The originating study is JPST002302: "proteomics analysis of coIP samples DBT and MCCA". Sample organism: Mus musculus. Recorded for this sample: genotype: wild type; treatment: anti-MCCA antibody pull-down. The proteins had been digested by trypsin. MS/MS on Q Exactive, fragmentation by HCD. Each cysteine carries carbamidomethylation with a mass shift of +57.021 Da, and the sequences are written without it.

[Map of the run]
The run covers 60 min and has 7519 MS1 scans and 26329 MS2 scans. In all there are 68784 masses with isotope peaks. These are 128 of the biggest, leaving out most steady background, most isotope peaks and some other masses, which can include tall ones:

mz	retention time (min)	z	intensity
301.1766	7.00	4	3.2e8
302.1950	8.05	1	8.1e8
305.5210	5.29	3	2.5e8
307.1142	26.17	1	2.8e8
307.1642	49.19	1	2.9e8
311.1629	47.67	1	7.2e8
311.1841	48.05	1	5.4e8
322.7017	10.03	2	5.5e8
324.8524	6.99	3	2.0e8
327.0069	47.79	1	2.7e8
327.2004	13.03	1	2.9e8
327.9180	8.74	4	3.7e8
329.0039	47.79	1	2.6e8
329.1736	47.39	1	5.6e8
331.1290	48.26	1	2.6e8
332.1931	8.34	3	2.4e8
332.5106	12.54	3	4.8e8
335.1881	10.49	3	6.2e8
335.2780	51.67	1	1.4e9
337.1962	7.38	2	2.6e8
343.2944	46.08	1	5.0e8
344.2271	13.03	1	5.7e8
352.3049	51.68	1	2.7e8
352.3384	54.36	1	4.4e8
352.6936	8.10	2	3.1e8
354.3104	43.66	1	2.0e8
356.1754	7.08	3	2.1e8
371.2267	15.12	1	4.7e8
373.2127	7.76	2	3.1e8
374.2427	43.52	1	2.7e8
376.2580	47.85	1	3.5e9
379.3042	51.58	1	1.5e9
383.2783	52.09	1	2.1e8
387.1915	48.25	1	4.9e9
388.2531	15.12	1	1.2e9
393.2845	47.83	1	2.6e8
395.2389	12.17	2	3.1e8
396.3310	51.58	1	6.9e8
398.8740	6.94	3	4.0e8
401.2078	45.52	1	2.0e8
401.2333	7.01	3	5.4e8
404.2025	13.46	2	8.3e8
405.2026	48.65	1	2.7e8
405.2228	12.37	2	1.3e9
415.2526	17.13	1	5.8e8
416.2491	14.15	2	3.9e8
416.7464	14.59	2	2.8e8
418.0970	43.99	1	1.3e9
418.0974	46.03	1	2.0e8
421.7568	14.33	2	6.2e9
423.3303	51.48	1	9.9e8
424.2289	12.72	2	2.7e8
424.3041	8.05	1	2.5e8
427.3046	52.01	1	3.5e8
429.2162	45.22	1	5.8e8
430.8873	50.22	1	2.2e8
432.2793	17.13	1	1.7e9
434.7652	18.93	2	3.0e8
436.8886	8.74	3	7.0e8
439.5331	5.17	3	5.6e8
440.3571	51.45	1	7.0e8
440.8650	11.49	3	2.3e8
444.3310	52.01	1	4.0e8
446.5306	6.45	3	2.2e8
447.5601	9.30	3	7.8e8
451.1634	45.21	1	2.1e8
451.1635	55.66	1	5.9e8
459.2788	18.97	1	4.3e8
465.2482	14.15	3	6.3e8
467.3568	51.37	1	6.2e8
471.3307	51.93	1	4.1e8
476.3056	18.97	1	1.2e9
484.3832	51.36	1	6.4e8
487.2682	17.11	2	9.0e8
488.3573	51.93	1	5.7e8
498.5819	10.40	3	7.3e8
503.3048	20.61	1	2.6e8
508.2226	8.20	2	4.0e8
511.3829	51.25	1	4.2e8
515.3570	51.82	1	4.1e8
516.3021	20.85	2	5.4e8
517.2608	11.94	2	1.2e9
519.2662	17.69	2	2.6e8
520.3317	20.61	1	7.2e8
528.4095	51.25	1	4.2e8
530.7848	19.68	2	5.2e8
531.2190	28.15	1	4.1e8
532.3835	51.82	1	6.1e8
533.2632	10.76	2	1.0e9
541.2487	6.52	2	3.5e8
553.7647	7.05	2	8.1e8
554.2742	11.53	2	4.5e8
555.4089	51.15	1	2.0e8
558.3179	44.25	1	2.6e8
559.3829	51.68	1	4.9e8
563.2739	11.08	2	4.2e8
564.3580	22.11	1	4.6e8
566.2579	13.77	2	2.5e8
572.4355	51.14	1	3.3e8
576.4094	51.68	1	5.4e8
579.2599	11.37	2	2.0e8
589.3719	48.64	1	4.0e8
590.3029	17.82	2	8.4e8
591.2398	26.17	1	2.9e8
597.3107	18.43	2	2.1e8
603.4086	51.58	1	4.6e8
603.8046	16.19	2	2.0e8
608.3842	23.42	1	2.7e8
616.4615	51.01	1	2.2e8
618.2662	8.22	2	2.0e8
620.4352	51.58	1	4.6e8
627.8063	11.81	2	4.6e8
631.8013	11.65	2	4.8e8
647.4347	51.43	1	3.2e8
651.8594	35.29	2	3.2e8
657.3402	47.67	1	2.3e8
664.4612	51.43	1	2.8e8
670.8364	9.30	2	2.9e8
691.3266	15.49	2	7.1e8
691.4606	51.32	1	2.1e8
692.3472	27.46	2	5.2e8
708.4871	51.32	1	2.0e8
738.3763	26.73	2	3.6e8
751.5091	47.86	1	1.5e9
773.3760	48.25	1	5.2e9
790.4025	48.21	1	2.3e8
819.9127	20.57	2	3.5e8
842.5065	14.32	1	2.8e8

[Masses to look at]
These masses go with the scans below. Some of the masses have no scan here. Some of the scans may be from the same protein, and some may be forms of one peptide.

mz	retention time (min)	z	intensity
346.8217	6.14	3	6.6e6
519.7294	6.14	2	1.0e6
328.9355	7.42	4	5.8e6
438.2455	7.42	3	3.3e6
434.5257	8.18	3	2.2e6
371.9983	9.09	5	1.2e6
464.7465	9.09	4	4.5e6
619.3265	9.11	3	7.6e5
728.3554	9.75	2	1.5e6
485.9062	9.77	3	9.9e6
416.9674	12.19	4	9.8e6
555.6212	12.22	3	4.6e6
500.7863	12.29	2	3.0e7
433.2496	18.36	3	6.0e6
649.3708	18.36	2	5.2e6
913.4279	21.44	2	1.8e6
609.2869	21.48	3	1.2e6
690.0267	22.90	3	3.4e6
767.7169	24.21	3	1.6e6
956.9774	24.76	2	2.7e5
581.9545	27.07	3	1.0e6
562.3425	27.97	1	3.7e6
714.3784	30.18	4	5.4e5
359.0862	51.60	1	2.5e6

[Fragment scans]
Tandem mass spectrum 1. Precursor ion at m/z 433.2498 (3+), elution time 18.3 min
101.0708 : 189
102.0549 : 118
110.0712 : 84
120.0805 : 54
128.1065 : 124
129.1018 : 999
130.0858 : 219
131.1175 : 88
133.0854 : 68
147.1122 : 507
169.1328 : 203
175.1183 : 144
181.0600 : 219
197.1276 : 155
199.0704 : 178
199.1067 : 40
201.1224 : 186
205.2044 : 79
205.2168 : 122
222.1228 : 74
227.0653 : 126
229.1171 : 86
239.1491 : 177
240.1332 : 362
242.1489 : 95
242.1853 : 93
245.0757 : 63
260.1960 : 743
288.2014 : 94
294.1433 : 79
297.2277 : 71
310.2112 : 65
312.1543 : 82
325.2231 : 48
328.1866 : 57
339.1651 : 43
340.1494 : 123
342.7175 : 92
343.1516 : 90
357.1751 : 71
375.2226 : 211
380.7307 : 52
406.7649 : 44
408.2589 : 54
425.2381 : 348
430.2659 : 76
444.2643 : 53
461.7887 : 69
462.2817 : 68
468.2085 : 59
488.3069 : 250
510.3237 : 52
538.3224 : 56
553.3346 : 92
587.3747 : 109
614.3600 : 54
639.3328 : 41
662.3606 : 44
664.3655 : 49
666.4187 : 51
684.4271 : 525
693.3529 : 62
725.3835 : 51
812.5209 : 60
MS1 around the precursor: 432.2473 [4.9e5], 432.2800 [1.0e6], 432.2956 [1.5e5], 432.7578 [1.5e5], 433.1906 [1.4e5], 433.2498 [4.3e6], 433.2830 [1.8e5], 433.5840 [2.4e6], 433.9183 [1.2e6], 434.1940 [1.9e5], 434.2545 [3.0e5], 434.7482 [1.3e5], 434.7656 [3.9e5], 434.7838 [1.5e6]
Leading candidate: EDLQKPVLDLK (confidence 0.99)
Source protein: Titin (Ttn, A2ASS6)
Fragment matches: Imm-Q = 101.0708, a1 = 102.0549, y1-18 = 129.1018, y1-17 = 130.0858, y1 = 147.1122, b2-18 = 227.0653, y2-18 = 242.1853, b2 = 245.0757, y2 = 260.1960, int. PVL = 310.2112, int. KPV = 325.2231, int. VLD = 328.1866, b3-18 = 340.1494, y6^2 = 342.7175, int. DLQ = 357.1751, y3 = 375.2226, y7^2 = 406.7649, int. PVLD = 425.2381, y8-18^2 = 461.7887, y8-17^2 = 462.2817, b4-18 = 468.2085, y4 = 488.3069, int. PVLDL = 538.3224, y5 = 587.3747, y6-18 = 666.4187, y6 = 684.4271, b6-18 = 693.3529, y7 = 812.5209

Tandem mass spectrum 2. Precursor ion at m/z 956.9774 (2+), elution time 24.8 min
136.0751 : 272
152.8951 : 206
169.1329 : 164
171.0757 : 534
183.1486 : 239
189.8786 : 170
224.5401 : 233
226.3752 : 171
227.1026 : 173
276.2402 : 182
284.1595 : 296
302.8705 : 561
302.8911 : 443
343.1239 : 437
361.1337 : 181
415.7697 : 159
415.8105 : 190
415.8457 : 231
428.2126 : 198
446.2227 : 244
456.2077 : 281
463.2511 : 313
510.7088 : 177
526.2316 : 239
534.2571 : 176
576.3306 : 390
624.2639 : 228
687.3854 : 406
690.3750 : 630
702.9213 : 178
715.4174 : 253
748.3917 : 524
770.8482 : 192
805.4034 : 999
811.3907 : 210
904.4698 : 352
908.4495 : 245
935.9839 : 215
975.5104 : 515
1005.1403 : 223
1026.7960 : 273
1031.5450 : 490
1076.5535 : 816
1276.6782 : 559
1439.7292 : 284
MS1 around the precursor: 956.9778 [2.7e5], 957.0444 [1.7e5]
Leading candidate: SDTGLYSITAVN(+0.98)NLGTASK (confidence 0.90) or SDTGLYSITAVNN(+0.98)LGTASK (confidence 0.05)
The fragments leave the site open.
Source protein: Titin (Ttn, A2ASS6)
Fragment matches for the first candidate: Imm-Y = 136.0751, b4-18 = 343.1239, b4 = 361.1337, y5-17 = 446.2227, b5-18 = 456.2077, y5 = 463.2511, y6 = 576.3306, y7 = 690.3750, y8 = 805.4034, y9 = 904.4698, y10 = 975.5104, y11 = 1076.5535, y13 = 1276.6782, y14 = 1439.7292

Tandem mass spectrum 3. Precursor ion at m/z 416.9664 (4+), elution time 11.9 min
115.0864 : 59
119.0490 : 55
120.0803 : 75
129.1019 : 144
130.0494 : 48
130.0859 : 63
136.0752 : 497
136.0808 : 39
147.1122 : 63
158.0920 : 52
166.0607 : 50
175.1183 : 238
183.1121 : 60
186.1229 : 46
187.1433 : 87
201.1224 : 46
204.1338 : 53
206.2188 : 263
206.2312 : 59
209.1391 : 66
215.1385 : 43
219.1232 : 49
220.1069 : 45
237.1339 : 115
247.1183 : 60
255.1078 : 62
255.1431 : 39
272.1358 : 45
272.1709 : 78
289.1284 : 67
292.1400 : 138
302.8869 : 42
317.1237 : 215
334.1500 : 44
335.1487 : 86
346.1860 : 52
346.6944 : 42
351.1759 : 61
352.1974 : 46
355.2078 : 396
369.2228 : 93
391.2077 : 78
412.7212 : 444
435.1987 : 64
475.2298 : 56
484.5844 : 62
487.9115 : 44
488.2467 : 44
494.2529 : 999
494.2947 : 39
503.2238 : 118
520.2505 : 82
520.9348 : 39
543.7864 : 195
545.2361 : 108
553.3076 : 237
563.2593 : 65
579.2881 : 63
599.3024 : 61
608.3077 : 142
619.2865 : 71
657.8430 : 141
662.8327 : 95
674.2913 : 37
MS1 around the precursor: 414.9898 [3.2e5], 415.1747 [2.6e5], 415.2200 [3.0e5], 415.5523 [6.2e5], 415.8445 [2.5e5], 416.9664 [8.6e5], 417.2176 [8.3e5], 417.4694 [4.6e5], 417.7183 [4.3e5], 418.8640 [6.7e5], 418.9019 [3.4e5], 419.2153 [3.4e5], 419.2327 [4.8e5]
Leading candidate: NVHVEVYDRPSPPR (confidence 0.99)
Source protein: Titin (Ttn, A2ASS6)
Fragment matches: Imm-Y = 136.0752, y1-17 = 158.0920, y1 = 175.1183, a2 = 186.1229, int. VH-28 = 209.1391, int. VH = 237.1339, y2-17 = 255.1431, int. DR = 272.1358, y2 = 272.1709, b3-17 = 334.1500, y6-17^2 = 346.6944, b3 = 351.1759, y3-17 = 352.1974, y6^2 = 355.2078, y3 = 369.2228, y7^2 = 412.7212, int. YDR = 435.1987, y12^3 = 484.5844, y8^2 = 494.2529, y9^2 = 543.7864, y5 = 553.3076, b5 = 579.2881, y10-18^2 = 599.3024, y10^2 = 608.3077, y11^2 = 657.8430

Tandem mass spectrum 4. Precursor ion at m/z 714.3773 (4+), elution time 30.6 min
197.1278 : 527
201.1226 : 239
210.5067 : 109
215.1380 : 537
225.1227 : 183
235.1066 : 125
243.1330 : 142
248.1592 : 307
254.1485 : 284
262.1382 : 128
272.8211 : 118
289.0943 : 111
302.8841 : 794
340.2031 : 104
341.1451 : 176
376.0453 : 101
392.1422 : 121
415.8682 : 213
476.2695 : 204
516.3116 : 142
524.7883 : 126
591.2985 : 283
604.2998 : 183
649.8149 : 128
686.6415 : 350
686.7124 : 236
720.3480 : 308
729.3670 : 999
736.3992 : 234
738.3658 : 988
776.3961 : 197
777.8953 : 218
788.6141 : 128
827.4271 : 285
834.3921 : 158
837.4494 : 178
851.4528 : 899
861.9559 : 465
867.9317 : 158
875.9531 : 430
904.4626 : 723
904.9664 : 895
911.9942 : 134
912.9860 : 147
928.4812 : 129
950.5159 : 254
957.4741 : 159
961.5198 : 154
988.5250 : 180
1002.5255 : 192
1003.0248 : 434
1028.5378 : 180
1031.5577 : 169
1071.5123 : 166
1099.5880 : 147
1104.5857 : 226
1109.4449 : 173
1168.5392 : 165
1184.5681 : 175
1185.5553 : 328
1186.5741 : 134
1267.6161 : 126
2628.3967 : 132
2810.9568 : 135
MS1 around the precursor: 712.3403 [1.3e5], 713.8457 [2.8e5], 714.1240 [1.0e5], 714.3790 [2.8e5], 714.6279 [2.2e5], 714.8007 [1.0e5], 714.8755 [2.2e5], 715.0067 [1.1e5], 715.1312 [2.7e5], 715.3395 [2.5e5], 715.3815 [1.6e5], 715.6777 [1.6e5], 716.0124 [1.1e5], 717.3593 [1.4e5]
Leading candidate: KGFCQVNVVDRPGPPVGPVIFDEVTK (confidence 0.99)
Source protein: Titin (Ttn, A2ASS6)
Fragment matches: y2 = 248.1592, int. PVG = 254.1485, int. FDE = 392.1422, y4 = 476.2695, y5 = 591.2985, b6 = 720.3480, b13^2 = 729.3670, y6 = 738.3658, b14^2 = 777.8953, b7 = 834.3921, y7 = 851.4528, b16^2 = 875.9531, b17^2 = 904.4626, b17^2 13C = 904.9664, y17^2 = 911.9942, y8 = 950.5159, y18^2 = 961.5198, b19^2 = 1002.5255, b19^2 13C = 1003.0248, y10 = 1104.5857

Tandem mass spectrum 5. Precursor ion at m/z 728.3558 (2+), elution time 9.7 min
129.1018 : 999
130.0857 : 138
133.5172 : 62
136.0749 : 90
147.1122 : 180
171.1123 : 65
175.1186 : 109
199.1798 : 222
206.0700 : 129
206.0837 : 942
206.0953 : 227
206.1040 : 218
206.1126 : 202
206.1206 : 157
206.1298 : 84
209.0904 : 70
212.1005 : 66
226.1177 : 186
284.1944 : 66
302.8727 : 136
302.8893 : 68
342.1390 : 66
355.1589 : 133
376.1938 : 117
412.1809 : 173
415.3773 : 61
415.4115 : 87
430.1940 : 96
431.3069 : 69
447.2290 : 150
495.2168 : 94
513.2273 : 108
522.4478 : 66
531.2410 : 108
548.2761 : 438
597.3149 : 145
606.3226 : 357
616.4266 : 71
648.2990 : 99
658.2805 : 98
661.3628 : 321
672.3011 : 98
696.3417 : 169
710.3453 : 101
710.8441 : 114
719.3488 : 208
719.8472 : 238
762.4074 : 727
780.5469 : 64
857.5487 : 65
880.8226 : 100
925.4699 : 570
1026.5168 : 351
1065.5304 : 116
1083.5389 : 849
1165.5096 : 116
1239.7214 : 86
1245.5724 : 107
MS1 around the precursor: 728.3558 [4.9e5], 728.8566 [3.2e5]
Leading candidate: EDKGTYTITASNR (confidence 0.99)
Source protein: Titin (Ttn, A2ASS6)
Fragment matches: Imm-Y = 136.0749, y1 = 175.1186, b3-18 = 355.1589, y3 = 376.1938, b4-18 = 412.1809, b4 = 430.1940, y4 = 447.2290, b5-18 = 513.2273, b5 = 531.2410, y5 = 548.2761, y11-18^2 = 597.3149, y11^2 = 606.3226, y6 = 661.3628, precursor-18^2 = 719.3488, precursor-17^2 = 719.8472, y7 = 762.4074, y8 = 925.4699, y9 = 1026.5168, y10-18 = 1065.5304, y10 = 1083.5389

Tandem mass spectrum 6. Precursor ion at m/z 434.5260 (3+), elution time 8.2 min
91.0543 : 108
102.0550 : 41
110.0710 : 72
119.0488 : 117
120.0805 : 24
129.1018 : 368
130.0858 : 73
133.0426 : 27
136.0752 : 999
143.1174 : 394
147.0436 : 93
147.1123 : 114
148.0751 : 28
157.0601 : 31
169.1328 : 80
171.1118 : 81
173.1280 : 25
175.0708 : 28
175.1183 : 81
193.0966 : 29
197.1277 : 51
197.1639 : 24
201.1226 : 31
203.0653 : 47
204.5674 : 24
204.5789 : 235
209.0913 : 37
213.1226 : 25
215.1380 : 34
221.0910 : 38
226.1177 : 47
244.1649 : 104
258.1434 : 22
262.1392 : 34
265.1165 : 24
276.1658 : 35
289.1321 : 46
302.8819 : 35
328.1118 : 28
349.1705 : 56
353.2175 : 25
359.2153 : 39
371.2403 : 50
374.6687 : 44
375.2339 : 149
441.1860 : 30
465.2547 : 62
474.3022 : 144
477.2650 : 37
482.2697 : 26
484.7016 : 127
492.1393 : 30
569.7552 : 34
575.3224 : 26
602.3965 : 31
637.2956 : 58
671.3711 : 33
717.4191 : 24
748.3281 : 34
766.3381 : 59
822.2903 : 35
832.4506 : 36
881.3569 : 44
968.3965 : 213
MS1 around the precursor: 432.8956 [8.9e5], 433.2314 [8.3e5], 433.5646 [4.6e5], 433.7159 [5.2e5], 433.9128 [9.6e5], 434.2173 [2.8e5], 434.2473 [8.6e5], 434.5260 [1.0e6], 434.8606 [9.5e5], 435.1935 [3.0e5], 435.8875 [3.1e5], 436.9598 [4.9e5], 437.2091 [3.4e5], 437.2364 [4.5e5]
Leading candidate: YGISDECKSDK (confidence 0.99)
Source protein: Titin (Ttn, A2ASS6)
Fragment matches: Imm-E = 102.0550, y1-18 = 129.1018, y1-17 = 130.0858, Imm-C(cam) = 133.0426, Imm-Y = 136.0752, y1 = 147.1123, a2 = 193.0966, b2 = 221.0910, int. GIS = 258.1434, y2 = 262.1392, y3 = 349.1705, y6-18^2 = 374.6687, y7^2 = 441.1860, y4 = 477.2650, y8^2 = 484.7016, int. SDEC = 492.1393, y10^2 = 569.7552, y5 = 637.2956, y6-18 = 748.3281, y6 = 766.3381, y7 = 881.3569, y8 = 968.3965

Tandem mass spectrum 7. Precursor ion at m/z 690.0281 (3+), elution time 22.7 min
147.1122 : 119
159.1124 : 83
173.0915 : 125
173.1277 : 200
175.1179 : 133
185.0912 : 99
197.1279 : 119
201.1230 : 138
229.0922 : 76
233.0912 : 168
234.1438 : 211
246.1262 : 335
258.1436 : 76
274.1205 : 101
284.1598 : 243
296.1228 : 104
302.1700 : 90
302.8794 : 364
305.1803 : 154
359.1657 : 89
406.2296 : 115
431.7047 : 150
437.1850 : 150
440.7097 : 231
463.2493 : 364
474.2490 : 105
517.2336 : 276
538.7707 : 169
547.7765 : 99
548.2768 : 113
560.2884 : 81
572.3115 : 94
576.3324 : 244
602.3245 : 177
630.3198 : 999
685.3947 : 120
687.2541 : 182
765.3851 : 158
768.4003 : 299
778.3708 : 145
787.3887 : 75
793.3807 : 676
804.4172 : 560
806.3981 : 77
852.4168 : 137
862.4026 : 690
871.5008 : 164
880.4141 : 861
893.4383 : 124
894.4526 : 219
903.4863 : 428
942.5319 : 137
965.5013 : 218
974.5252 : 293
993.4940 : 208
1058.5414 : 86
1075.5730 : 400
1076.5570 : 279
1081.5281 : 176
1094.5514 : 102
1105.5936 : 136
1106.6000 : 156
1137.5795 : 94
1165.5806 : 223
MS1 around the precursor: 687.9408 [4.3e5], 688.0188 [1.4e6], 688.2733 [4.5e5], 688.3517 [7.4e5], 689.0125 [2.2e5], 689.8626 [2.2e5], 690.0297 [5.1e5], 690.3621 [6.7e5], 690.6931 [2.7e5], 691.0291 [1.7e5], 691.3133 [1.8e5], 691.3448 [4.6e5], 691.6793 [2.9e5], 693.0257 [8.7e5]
Leading candidate: RSDTGLYSITAVNNLGTASK (confidence 0.99)
Source protein: Titin (Ttn, A2ASS6)
Fragment matches: y1 = 147.1122, int. TA = 173.0915, int. SI-28 = 173.1277, int. SI = 201.1230, int. NN = 229.0922, y2 = 234.1438, int. SIT-18 = 284.1598, int. SIT = 302.1700, y3 = 305.1803, b3 = 359.1657, y4 = 406.2296, b8-18^2 = 431.7047, b8^2 = 440.7097, y5 = 463.2493, b5 = 517.2336, b10-18^2 = 538.7707, b10^2 = 547.7765, b10^2 13C = 548.2768, y6 = 576.3324, a6 = 602.3245, b6 = 630.3198, a7 = 765.3851, y8-17 = 787.3887, b7 = 793.3807, y8 = 804.4172, a8 = 852.4168, b8-18 = 862.4026, b8 = 880.4141, y9 = 903.4863, a9 = 965.5013, y10 = 974.5252, b9 = 993.4940, y11-17 = 1058.5414, y11 = 1075.5730, b10 = 1094.5514, a11 = 1137.5795, b11 = 1165.5806

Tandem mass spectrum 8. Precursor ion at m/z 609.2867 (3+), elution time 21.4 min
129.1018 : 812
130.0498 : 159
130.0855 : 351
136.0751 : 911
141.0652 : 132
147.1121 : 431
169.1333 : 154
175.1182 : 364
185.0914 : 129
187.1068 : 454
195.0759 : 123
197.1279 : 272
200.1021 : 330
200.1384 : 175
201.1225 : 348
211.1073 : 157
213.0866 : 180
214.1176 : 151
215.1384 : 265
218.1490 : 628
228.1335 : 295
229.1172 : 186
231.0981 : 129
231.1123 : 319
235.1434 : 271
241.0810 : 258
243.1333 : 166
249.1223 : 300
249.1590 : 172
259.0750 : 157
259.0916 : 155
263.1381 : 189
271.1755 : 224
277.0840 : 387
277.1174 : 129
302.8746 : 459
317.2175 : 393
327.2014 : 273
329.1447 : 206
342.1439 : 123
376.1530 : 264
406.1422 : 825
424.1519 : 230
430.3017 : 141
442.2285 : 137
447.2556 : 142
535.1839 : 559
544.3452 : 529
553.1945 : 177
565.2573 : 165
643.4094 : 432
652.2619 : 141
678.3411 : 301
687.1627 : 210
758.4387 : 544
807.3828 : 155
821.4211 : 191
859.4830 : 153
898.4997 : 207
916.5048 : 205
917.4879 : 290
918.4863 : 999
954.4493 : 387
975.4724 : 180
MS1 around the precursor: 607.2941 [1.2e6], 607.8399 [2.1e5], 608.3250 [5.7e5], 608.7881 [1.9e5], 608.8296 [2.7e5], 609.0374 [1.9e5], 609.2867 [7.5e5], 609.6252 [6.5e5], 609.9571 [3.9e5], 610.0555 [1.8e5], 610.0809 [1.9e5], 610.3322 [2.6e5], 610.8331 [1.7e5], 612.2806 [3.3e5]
Leading candidate: EFM(+15.99)EVEEGTDVNIVAK (confidence 0.99)
Source protein: Titin (Ttn, A2ASS6)
Fragment matches: y1-18 = 129.1018, y1-17 = 130.0855, y1 = 147.1121, y2-18 = 200.1384, y2-17 = 201.1225, y2 = 218.1490, a2 = 249.1223, b2 = 277.1174, y3 = 317.2175, int. VNI = 327.2014, int. DVN = 329.1447, int. M(+15.99)EV = 376.1530, b3-18 = 406.1422, b3 = 424.1519, y4 = 430.3017, int. DVNI = 442.2285, b4-18 = 535.1839, y5 = 544.3452, b4 = 553.1945, y6 = 643.4094, b5 = 652.2619, y7 = 758.4387, y8 = 859.4830, y9-18 = 898.4997, y9 = 916.5048

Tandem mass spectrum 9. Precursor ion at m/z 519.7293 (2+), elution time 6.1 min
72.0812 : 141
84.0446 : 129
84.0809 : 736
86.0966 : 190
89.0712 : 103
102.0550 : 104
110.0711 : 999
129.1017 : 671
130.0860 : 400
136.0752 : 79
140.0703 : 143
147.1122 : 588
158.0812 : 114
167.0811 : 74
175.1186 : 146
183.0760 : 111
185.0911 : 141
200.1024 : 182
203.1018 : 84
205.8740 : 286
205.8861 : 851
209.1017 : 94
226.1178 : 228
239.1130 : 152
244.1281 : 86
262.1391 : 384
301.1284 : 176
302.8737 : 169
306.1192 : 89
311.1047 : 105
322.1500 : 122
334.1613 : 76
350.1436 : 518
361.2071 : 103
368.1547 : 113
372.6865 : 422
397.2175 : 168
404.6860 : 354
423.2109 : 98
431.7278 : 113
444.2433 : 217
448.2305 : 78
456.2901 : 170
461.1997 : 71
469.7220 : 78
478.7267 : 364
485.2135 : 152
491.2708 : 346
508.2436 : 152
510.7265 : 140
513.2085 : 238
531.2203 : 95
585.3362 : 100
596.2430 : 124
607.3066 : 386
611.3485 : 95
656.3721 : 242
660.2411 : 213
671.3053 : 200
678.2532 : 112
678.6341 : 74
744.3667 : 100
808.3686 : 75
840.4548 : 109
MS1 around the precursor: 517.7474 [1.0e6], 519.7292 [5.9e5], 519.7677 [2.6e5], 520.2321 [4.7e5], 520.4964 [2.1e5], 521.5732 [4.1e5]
Leading candidate: ETHYM(+15.99)VDK (confidence 0.99)
Source protein: Titin (Ttn, A2ASS6)
Fragment matches: Imm-V = 72.0812, Imm-E-18 = 84.0446, Imm-K-17 = 84.0809, a1 = 102.0550, Imm-H = 110.0711, y1-18 = 129.1017, y1-17 = 130.0860, Imm-Y = 136.0752, y1 = 147.1122, a2 = 203.1018, y2-18 = 244.1281, y2 = 262.1391, b3-18 = 350.1436, y3 = 361.2071, b3 = 368.1547, y6-64^2 = 372.6865, y6^2 = 404.6860, y4-64 = 444.2433, y4 = 508.2436, precursor-18^2 = 510.7265, b4-18 = 513.2085, b4 = 531.2203, y5-64 = 607.3066, b5-18 = 660.2411, y5 = 671.3053, b5 = 678.2532, y6-64 = 744.3667, y6 = 808.3686

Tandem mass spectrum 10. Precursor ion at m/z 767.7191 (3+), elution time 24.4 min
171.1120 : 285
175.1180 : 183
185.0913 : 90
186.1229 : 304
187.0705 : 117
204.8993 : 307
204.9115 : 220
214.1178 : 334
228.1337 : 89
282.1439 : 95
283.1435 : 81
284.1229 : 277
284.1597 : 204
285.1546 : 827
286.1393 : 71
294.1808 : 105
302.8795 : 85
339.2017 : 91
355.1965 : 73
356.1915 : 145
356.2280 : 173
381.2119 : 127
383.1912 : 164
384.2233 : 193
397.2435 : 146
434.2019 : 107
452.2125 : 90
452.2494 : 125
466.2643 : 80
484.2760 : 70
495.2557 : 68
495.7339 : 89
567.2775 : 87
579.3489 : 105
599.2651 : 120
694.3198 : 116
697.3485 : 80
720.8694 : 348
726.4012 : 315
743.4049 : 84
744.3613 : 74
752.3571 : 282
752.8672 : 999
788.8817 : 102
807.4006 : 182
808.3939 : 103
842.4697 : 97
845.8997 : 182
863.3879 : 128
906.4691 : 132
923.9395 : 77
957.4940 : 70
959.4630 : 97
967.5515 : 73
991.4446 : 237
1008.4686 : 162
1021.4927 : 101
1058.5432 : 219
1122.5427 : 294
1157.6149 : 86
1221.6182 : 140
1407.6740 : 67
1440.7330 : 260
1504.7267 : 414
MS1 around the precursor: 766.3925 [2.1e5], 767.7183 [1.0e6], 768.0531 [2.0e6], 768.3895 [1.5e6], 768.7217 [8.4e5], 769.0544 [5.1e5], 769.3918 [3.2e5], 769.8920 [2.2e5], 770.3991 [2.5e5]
Leading candidate: AVNVAGVGEPGEVTDVIEM(+15.99)KDR (confidence 0.99)
Source protein: Titin (Ttn, A2ASS6)
Fragment matches: b2 = 171.1120, y1 = 175.1180, int. VN-28 = 186.1229, int. GE = 187.0705, int. VN = 214.1178, int. VAG = 228.1337, y4^2 = 283.1435, int. GEP = 284.1229, b3 = 285.1546, int. VGE = 286.1393, a4 = 356.2280, int. VGEP = 383.1912, b4 = 384.2233, b6-17 = 495.2557, int. PGEVTD = 599.2651, y5 = 694.3198, y13-64^2 = 720.8694, y6-64 = 743.4049, y13-17^2 = 744.3613, y13^2 = 752.8672, y6 = 807.4006, y7-64 = 842.4697, y15^2 = 845.8997, y7 = 906.4691, y17^2 = 923.9395, y8-64 = 957.4940, y18^2 = 959.4630, y8 = 1021.4927, y9-64 = 1058.5432, y9 = 1122.5427, y10-64 = 1157.6149, y10 = 1221.6182, y12 = 1407.6740, y13-64 = 1440.7330, y13 = 1504.7267
Apparently also in the isolation window: SPVISIEPPSSTVQQGQDASFK, 3+, precursor 768.05. Ions: b2 = 185.0913, b3 = 284.1597, y2 = 294.1808, y3 = 381.2119, b4 = 397.2435, y4 = 452.2494, b5 = 484.2760, y5 = 567.2775, b7 = 726.4012, y7 = 752.3571, y9 = 1008.4686

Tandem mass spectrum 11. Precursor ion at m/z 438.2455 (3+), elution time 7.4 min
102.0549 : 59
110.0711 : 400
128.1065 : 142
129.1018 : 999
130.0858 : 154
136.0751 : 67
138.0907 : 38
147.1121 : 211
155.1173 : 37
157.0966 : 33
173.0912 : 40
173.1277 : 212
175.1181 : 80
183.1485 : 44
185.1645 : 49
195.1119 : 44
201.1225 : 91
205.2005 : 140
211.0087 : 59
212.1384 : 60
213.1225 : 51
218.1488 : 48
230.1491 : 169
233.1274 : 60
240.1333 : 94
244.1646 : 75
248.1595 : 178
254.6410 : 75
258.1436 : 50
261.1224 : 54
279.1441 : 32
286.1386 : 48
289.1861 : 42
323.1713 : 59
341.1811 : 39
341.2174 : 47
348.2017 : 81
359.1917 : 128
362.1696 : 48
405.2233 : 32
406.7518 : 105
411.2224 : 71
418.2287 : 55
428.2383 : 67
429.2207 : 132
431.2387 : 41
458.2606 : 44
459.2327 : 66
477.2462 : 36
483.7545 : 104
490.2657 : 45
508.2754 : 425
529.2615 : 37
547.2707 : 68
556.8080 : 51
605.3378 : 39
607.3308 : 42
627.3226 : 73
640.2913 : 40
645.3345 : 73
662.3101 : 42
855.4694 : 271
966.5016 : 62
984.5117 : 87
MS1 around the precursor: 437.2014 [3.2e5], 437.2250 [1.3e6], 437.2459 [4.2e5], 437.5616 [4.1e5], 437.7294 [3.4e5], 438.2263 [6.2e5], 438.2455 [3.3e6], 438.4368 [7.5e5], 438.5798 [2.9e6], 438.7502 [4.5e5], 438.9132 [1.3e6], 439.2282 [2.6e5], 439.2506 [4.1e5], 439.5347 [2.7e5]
Leading candidate: VTKEPIHPYTK (confidence 0.99)
Source protein: Titin (Ttn, A2ASS6)
Fragment matches: Imm-E = 102.0549, Imm-H = 110.0711, y1-18 = 129.1018, y1-17 = 130.0858, Imm-Y = 136.0751, y1 = 147.1121, a2 = 173.1277, b2 = 201.1225, y2-18 = 230.1491, int. PY-28 = 233.1274, int. KE-18 = 240.1333, y2 = 248.1595, y4^2 = 254.6410, int. KE = 258.1436, int. PY = 261.1224, y5^2 = 323.1713, int. TKE-18 = 341.1811, int. PIH = 348.2017, int. TKE = 359.1917, int. PYT = 362.1696, y10^3 = 405.2233, y3 = 411.2224, y7^2 = 428.2383, b4 = 458.2606, int. EPIH = 477.2462, y8-18^2 = 483.7545, y4-18 = 490.2657, y4 = 508.2754, y9^2 = 556.8080, y10^2 = 607.3308, y5-18 = 627.3226, y5 = 645.3345, y7 = 855.4694, y8-18 = 966.5016, y8 = 984.5117

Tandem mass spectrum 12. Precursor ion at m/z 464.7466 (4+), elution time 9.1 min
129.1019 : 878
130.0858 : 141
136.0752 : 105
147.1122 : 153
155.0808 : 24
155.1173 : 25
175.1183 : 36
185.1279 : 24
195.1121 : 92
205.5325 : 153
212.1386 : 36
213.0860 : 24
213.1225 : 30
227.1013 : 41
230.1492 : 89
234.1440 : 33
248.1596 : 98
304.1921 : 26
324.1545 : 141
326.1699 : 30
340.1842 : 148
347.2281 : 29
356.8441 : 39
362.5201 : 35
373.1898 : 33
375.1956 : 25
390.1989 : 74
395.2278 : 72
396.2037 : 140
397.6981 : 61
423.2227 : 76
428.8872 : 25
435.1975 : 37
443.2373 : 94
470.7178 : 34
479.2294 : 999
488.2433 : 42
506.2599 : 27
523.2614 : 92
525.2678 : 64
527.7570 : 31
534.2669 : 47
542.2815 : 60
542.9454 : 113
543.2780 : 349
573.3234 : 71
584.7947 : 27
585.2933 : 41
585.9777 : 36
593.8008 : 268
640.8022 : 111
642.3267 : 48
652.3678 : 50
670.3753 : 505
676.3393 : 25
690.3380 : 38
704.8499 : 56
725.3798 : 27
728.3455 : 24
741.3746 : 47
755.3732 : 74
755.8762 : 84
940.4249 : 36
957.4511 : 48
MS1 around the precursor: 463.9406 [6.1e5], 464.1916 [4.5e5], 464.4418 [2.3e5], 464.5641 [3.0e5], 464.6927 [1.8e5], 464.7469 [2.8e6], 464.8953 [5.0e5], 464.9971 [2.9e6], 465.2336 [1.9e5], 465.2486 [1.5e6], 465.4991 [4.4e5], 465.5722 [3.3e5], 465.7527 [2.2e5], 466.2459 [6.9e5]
Leading candidate: TKYDRPGRPDPPEVTK (confidence 0.90)
Source protein: Titin (Ttn, A2ASS6)
Fragment matches: y1-18 = 129.1019, y1-17 = 130.0858, Imm-Y = 136.0752, y1 = 147.1122, b2-18 = 212.1386, b2-17 = 213.1225, b2 = 230.1492, y2 = 248.1596, int. PPE = 324.1545, int. PEV = 326.1699, y3 = 347.2281, b10^3 = 396.2037, int. PPEV = 423.2227, int. YDR = 435.1975, int. PGRPD = 523.2614, y14^3 = 542.9454, y5 = 573.3234, b10-18^2 = 584.7947, b10-17^2 = 585.2933, b10^2 = 593.8008, b11^2 = 642.3267, y6-18 = 652.3678, y6 = 670.3753, b13^2 = 755.3732, b13^2 13C = 755.8762

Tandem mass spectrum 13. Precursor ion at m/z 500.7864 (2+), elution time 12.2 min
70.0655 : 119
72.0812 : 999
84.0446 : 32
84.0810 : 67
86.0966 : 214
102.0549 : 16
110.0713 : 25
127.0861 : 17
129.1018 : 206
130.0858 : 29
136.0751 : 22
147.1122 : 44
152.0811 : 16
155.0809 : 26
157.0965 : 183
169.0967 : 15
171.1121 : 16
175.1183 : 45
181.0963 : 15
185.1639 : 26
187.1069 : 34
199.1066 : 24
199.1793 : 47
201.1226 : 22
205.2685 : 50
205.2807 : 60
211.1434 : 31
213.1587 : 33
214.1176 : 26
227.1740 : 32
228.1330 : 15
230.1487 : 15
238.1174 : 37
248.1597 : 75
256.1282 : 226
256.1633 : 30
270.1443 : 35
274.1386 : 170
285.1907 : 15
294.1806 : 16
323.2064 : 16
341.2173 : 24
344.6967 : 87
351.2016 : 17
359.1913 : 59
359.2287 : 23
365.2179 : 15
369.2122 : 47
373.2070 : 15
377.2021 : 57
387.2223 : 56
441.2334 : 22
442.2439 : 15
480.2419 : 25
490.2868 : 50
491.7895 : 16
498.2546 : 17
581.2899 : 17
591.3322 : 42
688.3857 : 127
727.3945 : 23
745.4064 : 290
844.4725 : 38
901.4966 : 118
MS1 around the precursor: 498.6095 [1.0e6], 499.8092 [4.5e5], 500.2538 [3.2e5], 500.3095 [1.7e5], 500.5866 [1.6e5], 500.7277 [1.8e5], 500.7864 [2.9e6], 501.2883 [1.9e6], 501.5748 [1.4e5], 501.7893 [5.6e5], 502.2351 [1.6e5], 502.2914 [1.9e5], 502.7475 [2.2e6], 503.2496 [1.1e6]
Leading candidate: VGVGPTIETK (confidence 0.99)
Source protein: Titin (Ttn, A2ASS6)
Fragment matches: Imm-P = 70.0655, Imm-V = 72.0812, Imm-E-18 = 84.0446, Imm-K-17 = 84.0810, Imm-L/I = 86.0966, Imm-E = 102.0549, int. GP-28 = 127.0861, a2 = 129.1018, y1-17 = 130.0858, y1 = 147.1122, int. GP = 155.0809, b2 = 157.0965, int. PT-28 = 171.1121, int. PT-18 = 181.0963, int. PT = 199.1066, int. GVG = 214.1176, y2-18 = 230.1487, int. GPT-18 = 238.1174, y2 = 248.1597, int. GPT = 256.1282, b3 = 256.1633, y6^2 = 344.6967, y3-18 = 359.1913, int. GPTI = 369.2122, y7^2 = 373.2070, y3 = 377.2021, int. PTIE = 441.2334, y9-18^2 = 442.2439, y4 = 490.2868, y5 = 591.3322, y6 = 688.3857, y7-18 = 727.3945, y7 = 745.4064, y8 = 844.4725, y9 = 901.4966

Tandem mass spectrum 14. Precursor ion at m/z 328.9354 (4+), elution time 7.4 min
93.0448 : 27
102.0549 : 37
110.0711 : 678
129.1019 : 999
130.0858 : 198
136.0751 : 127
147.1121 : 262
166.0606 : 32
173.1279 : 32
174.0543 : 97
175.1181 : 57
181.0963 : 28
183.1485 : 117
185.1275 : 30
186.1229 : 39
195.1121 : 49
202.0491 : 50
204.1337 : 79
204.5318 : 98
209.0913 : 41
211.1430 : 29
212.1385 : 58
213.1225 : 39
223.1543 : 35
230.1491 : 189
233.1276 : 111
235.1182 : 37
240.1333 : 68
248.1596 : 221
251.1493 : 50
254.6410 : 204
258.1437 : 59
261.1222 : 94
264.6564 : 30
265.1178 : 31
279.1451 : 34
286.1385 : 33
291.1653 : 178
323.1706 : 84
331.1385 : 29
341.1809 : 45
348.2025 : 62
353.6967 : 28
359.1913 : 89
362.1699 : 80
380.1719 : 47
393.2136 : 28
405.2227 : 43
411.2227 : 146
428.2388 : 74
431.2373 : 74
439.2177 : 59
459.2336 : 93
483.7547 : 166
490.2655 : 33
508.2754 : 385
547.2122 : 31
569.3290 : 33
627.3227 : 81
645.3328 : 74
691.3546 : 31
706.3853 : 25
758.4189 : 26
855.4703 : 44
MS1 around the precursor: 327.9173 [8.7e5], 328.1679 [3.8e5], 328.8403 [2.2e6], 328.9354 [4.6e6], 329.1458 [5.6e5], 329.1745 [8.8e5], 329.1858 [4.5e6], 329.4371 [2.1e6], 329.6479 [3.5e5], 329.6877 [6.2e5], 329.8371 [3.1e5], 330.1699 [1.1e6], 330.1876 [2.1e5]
The same neutral mass as scan 11, at another charge and at about the same time. Shared peaks include scan 11's y3, y4, y4^2, y5, y5^2, y7, y7^2 and y10^3.
Leading candidate: VTKEPIHPYTK (confidence 0.99)
Source protein: Titin (Ttn, A2ASS6)
Fragment matches: Imm-E = 102.0549, Imm-H = 110.0711, y1-18 = 129.1019, y1-17 = 130.0858, Imm-Y = 136.0751, y1 = 147.1121, a2 = 173.1279, int. PI-28 = 183.1485, int. PI = 211.1430, int. IH-28 = 223.1543, y2-18 = 230.1491, int. PY-28 = 233.1276, int. HP = 235.1182, int. KE-18 = 240.1333, y2 = 248.1596, int. IH = 251.1493, y4^2 = 254.6410, int. KE = 258.1437, int. PY = 261.1222, int. YT = 265.1178, y5^2 = 323.1706, int. TKE-18 = 341.1809, int. PIH = 348.2025, int. TKE = 359.1913, int. PYT = 362.1699, y3-18 = 393.2136, y10^3 = 405.2227, y3 = 411.2227, y7^2 = 428.2388, y8-18^2 = 483.7547, y4-18 = 490.2655, y4 = 508.2754, y5-18 = 627.3227, y5 = 645.3328, y6 = 758.4189, y7 = 855.4703

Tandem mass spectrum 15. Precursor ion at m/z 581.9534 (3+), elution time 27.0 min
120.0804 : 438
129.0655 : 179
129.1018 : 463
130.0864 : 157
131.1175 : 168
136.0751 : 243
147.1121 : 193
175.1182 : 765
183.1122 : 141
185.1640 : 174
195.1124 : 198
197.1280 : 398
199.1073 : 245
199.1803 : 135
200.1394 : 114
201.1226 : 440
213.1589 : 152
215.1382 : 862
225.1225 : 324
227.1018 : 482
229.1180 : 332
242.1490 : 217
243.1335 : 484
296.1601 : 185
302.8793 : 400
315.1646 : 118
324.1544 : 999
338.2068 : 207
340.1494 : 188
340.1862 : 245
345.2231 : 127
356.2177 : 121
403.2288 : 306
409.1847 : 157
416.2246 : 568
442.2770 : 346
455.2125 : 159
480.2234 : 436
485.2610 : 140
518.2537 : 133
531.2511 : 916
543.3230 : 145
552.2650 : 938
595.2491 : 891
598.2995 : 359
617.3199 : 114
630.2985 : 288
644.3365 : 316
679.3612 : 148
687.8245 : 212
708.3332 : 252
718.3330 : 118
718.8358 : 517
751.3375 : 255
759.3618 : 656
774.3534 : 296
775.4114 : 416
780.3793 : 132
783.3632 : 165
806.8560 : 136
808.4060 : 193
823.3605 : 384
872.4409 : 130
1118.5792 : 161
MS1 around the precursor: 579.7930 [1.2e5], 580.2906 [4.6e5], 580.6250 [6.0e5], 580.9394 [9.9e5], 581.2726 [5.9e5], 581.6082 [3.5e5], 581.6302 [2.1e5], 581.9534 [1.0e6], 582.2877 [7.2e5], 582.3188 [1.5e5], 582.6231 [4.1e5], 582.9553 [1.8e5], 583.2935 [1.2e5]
Leading candidate: EILEPPEIDLDASM(+15.99)R (confidence 0.99)
Source protein: Titin (Ttn, A2ASS6)
Fragment matches: y1 = 175.1182, a2 = 215.1382, b2-18 = 225.1225, b2 = 243.1335, int. EPP = 324.1544, b3-18 = 338.2068, int. LEP = 340.1862, b3 = 356.2177, y3 = 409.1847, y4-64 = 416.2246, int. PEID = 455.2125, y4 = 480.2234, b4 = 485.2610, y5-64 = 531.2511, int. PPEID = 552.2650, y5 = 595.2491, y11-64^2 = 598.2995, y11^2 = 630.2985, y6-64 = 644.3365, b6 = 679.3612, y6 = 708.3332, y7-64 = 759.3618, b7 = 808.4060, y7 = 823.3605, y8-64 = 872.4409

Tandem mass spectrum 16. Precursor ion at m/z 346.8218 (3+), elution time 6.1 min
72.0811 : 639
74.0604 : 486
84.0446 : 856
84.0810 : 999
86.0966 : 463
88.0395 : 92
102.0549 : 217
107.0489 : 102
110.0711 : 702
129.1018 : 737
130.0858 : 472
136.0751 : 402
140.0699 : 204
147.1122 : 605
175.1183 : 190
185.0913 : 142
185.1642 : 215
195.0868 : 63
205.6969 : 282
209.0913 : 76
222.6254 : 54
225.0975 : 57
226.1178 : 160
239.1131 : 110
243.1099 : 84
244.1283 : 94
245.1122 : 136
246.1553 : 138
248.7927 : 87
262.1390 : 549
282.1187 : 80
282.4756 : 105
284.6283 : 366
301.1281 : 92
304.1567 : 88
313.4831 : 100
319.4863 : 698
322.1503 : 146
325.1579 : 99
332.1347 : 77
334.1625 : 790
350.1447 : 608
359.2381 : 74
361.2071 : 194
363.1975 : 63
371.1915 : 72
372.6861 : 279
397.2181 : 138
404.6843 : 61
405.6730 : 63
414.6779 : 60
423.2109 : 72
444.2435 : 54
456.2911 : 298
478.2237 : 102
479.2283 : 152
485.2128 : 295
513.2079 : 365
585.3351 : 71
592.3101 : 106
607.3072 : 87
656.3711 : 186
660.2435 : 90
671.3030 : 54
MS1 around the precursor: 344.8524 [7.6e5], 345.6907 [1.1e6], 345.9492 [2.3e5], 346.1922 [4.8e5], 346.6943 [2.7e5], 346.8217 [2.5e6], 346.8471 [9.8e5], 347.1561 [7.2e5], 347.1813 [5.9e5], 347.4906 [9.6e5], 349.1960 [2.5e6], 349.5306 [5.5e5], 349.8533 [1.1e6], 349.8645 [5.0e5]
Same neutral mass as scan 9, at another charge and at about the same time. Shared peaks include scan 9's y1, y2, y3, y5 and y6^2.
Leading candidate: ETHYM(+15.99)VDK (confidence 0.99)
Source protein: Titin (Ttn, A2ASS6)
Fragment matches: Imm-V = 72.0811, y1^2 = 74.0604, Imm-E-18 = 84.0446, Imm-K-17 = 84.0810, Imm-D = 88.0395, a1 = 102.0549, Imm-H = 110.0711, y1-18 = 129.1018, y1-17 = 130.0858, Imm-Y = 136.0751, y1 = 147.1122, y2-18 = 244.1283, y2-17 = 245.1122, y2 = 262.1390, b3-18 = 350.1447, y3 = 361.2071, y6-64^2 = 372.6861, y6^2 = 404.6843, y4-64 = 444.2435, b4-18 = 513.2079, y5-64 = 607.3072, b5-18 = 660.2435, y5 = 671.3030

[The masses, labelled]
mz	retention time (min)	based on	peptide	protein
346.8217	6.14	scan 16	ETHYM(+15.99)VDK	Ttn
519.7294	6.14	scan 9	ETHYM(+15.99)VDK	Ttn
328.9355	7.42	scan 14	VTKEPIHPYTK	Ttn
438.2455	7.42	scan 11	VTKEPIHPYTK	Ttn
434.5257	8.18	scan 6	YGISDECKSDK	Ttn
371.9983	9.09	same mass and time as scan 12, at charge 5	TKYDRPGRPDPPEVTK	Ttn
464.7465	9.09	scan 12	TKYDRPGRPDPPEVTK	Ttn
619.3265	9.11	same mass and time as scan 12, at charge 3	TKYDRPGRPDPPEVTK	Ttn
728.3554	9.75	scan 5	EDKGTYTITASNR	Ttn
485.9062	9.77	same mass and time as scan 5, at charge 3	EDKGTYTITASNR	Ttn
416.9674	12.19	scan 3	NVHVEVYDRPSPPR	Ttn
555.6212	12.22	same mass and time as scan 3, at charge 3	NVHVEVYDRPSPPR	Ttn
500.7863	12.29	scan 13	VGVGPTIETK	Ttn
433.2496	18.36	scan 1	EDLQKPVLDLK	Ttn
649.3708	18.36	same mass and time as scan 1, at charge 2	EDLQKPVLDLK	Ttn
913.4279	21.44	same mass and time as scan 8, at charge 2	EFM(+15.99)EVEEGTDVNIVAK	Ttn
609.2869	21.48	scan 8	EFM(+15.99)EVEEGTDVNIVAK	Ttn
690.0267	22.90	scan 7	RSDTGLYSITAVNNLGTASK	Ttn
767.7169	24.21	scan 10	AVNVAGVGEPGEVTDVIEM(+15.99)KDR	Ttn
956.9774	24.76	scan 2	SDTGLYSITAVN(+0.98)NLGTASK (site uncertain)	Ttn
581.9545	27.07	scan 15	EILEPPEIDLDASM(+15.99)R	Ttn
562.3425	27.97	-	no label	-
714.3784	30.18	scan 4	KGFCQVNVVDRPGPPVGPVIFDEVTK	Ttn
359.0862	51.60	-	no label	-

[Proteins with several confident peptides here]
- Scans 1, 2, 3, 4, 5, 6, 7, 8, 9, 10, 11, 12, 13, 14, 15 and 16: 14 peptides of Titin (Ttn, A2ASS6). These scans cover residues 17259-17271, 17278-17291, 17368-17378, 17913-17928, 17977-17996, 18286-18307, 18690-18715, 18849-18859, 19869-19878, 19946-19953, 19985-19995, 20180-20195 and 20388-20402 of its 35213 residues.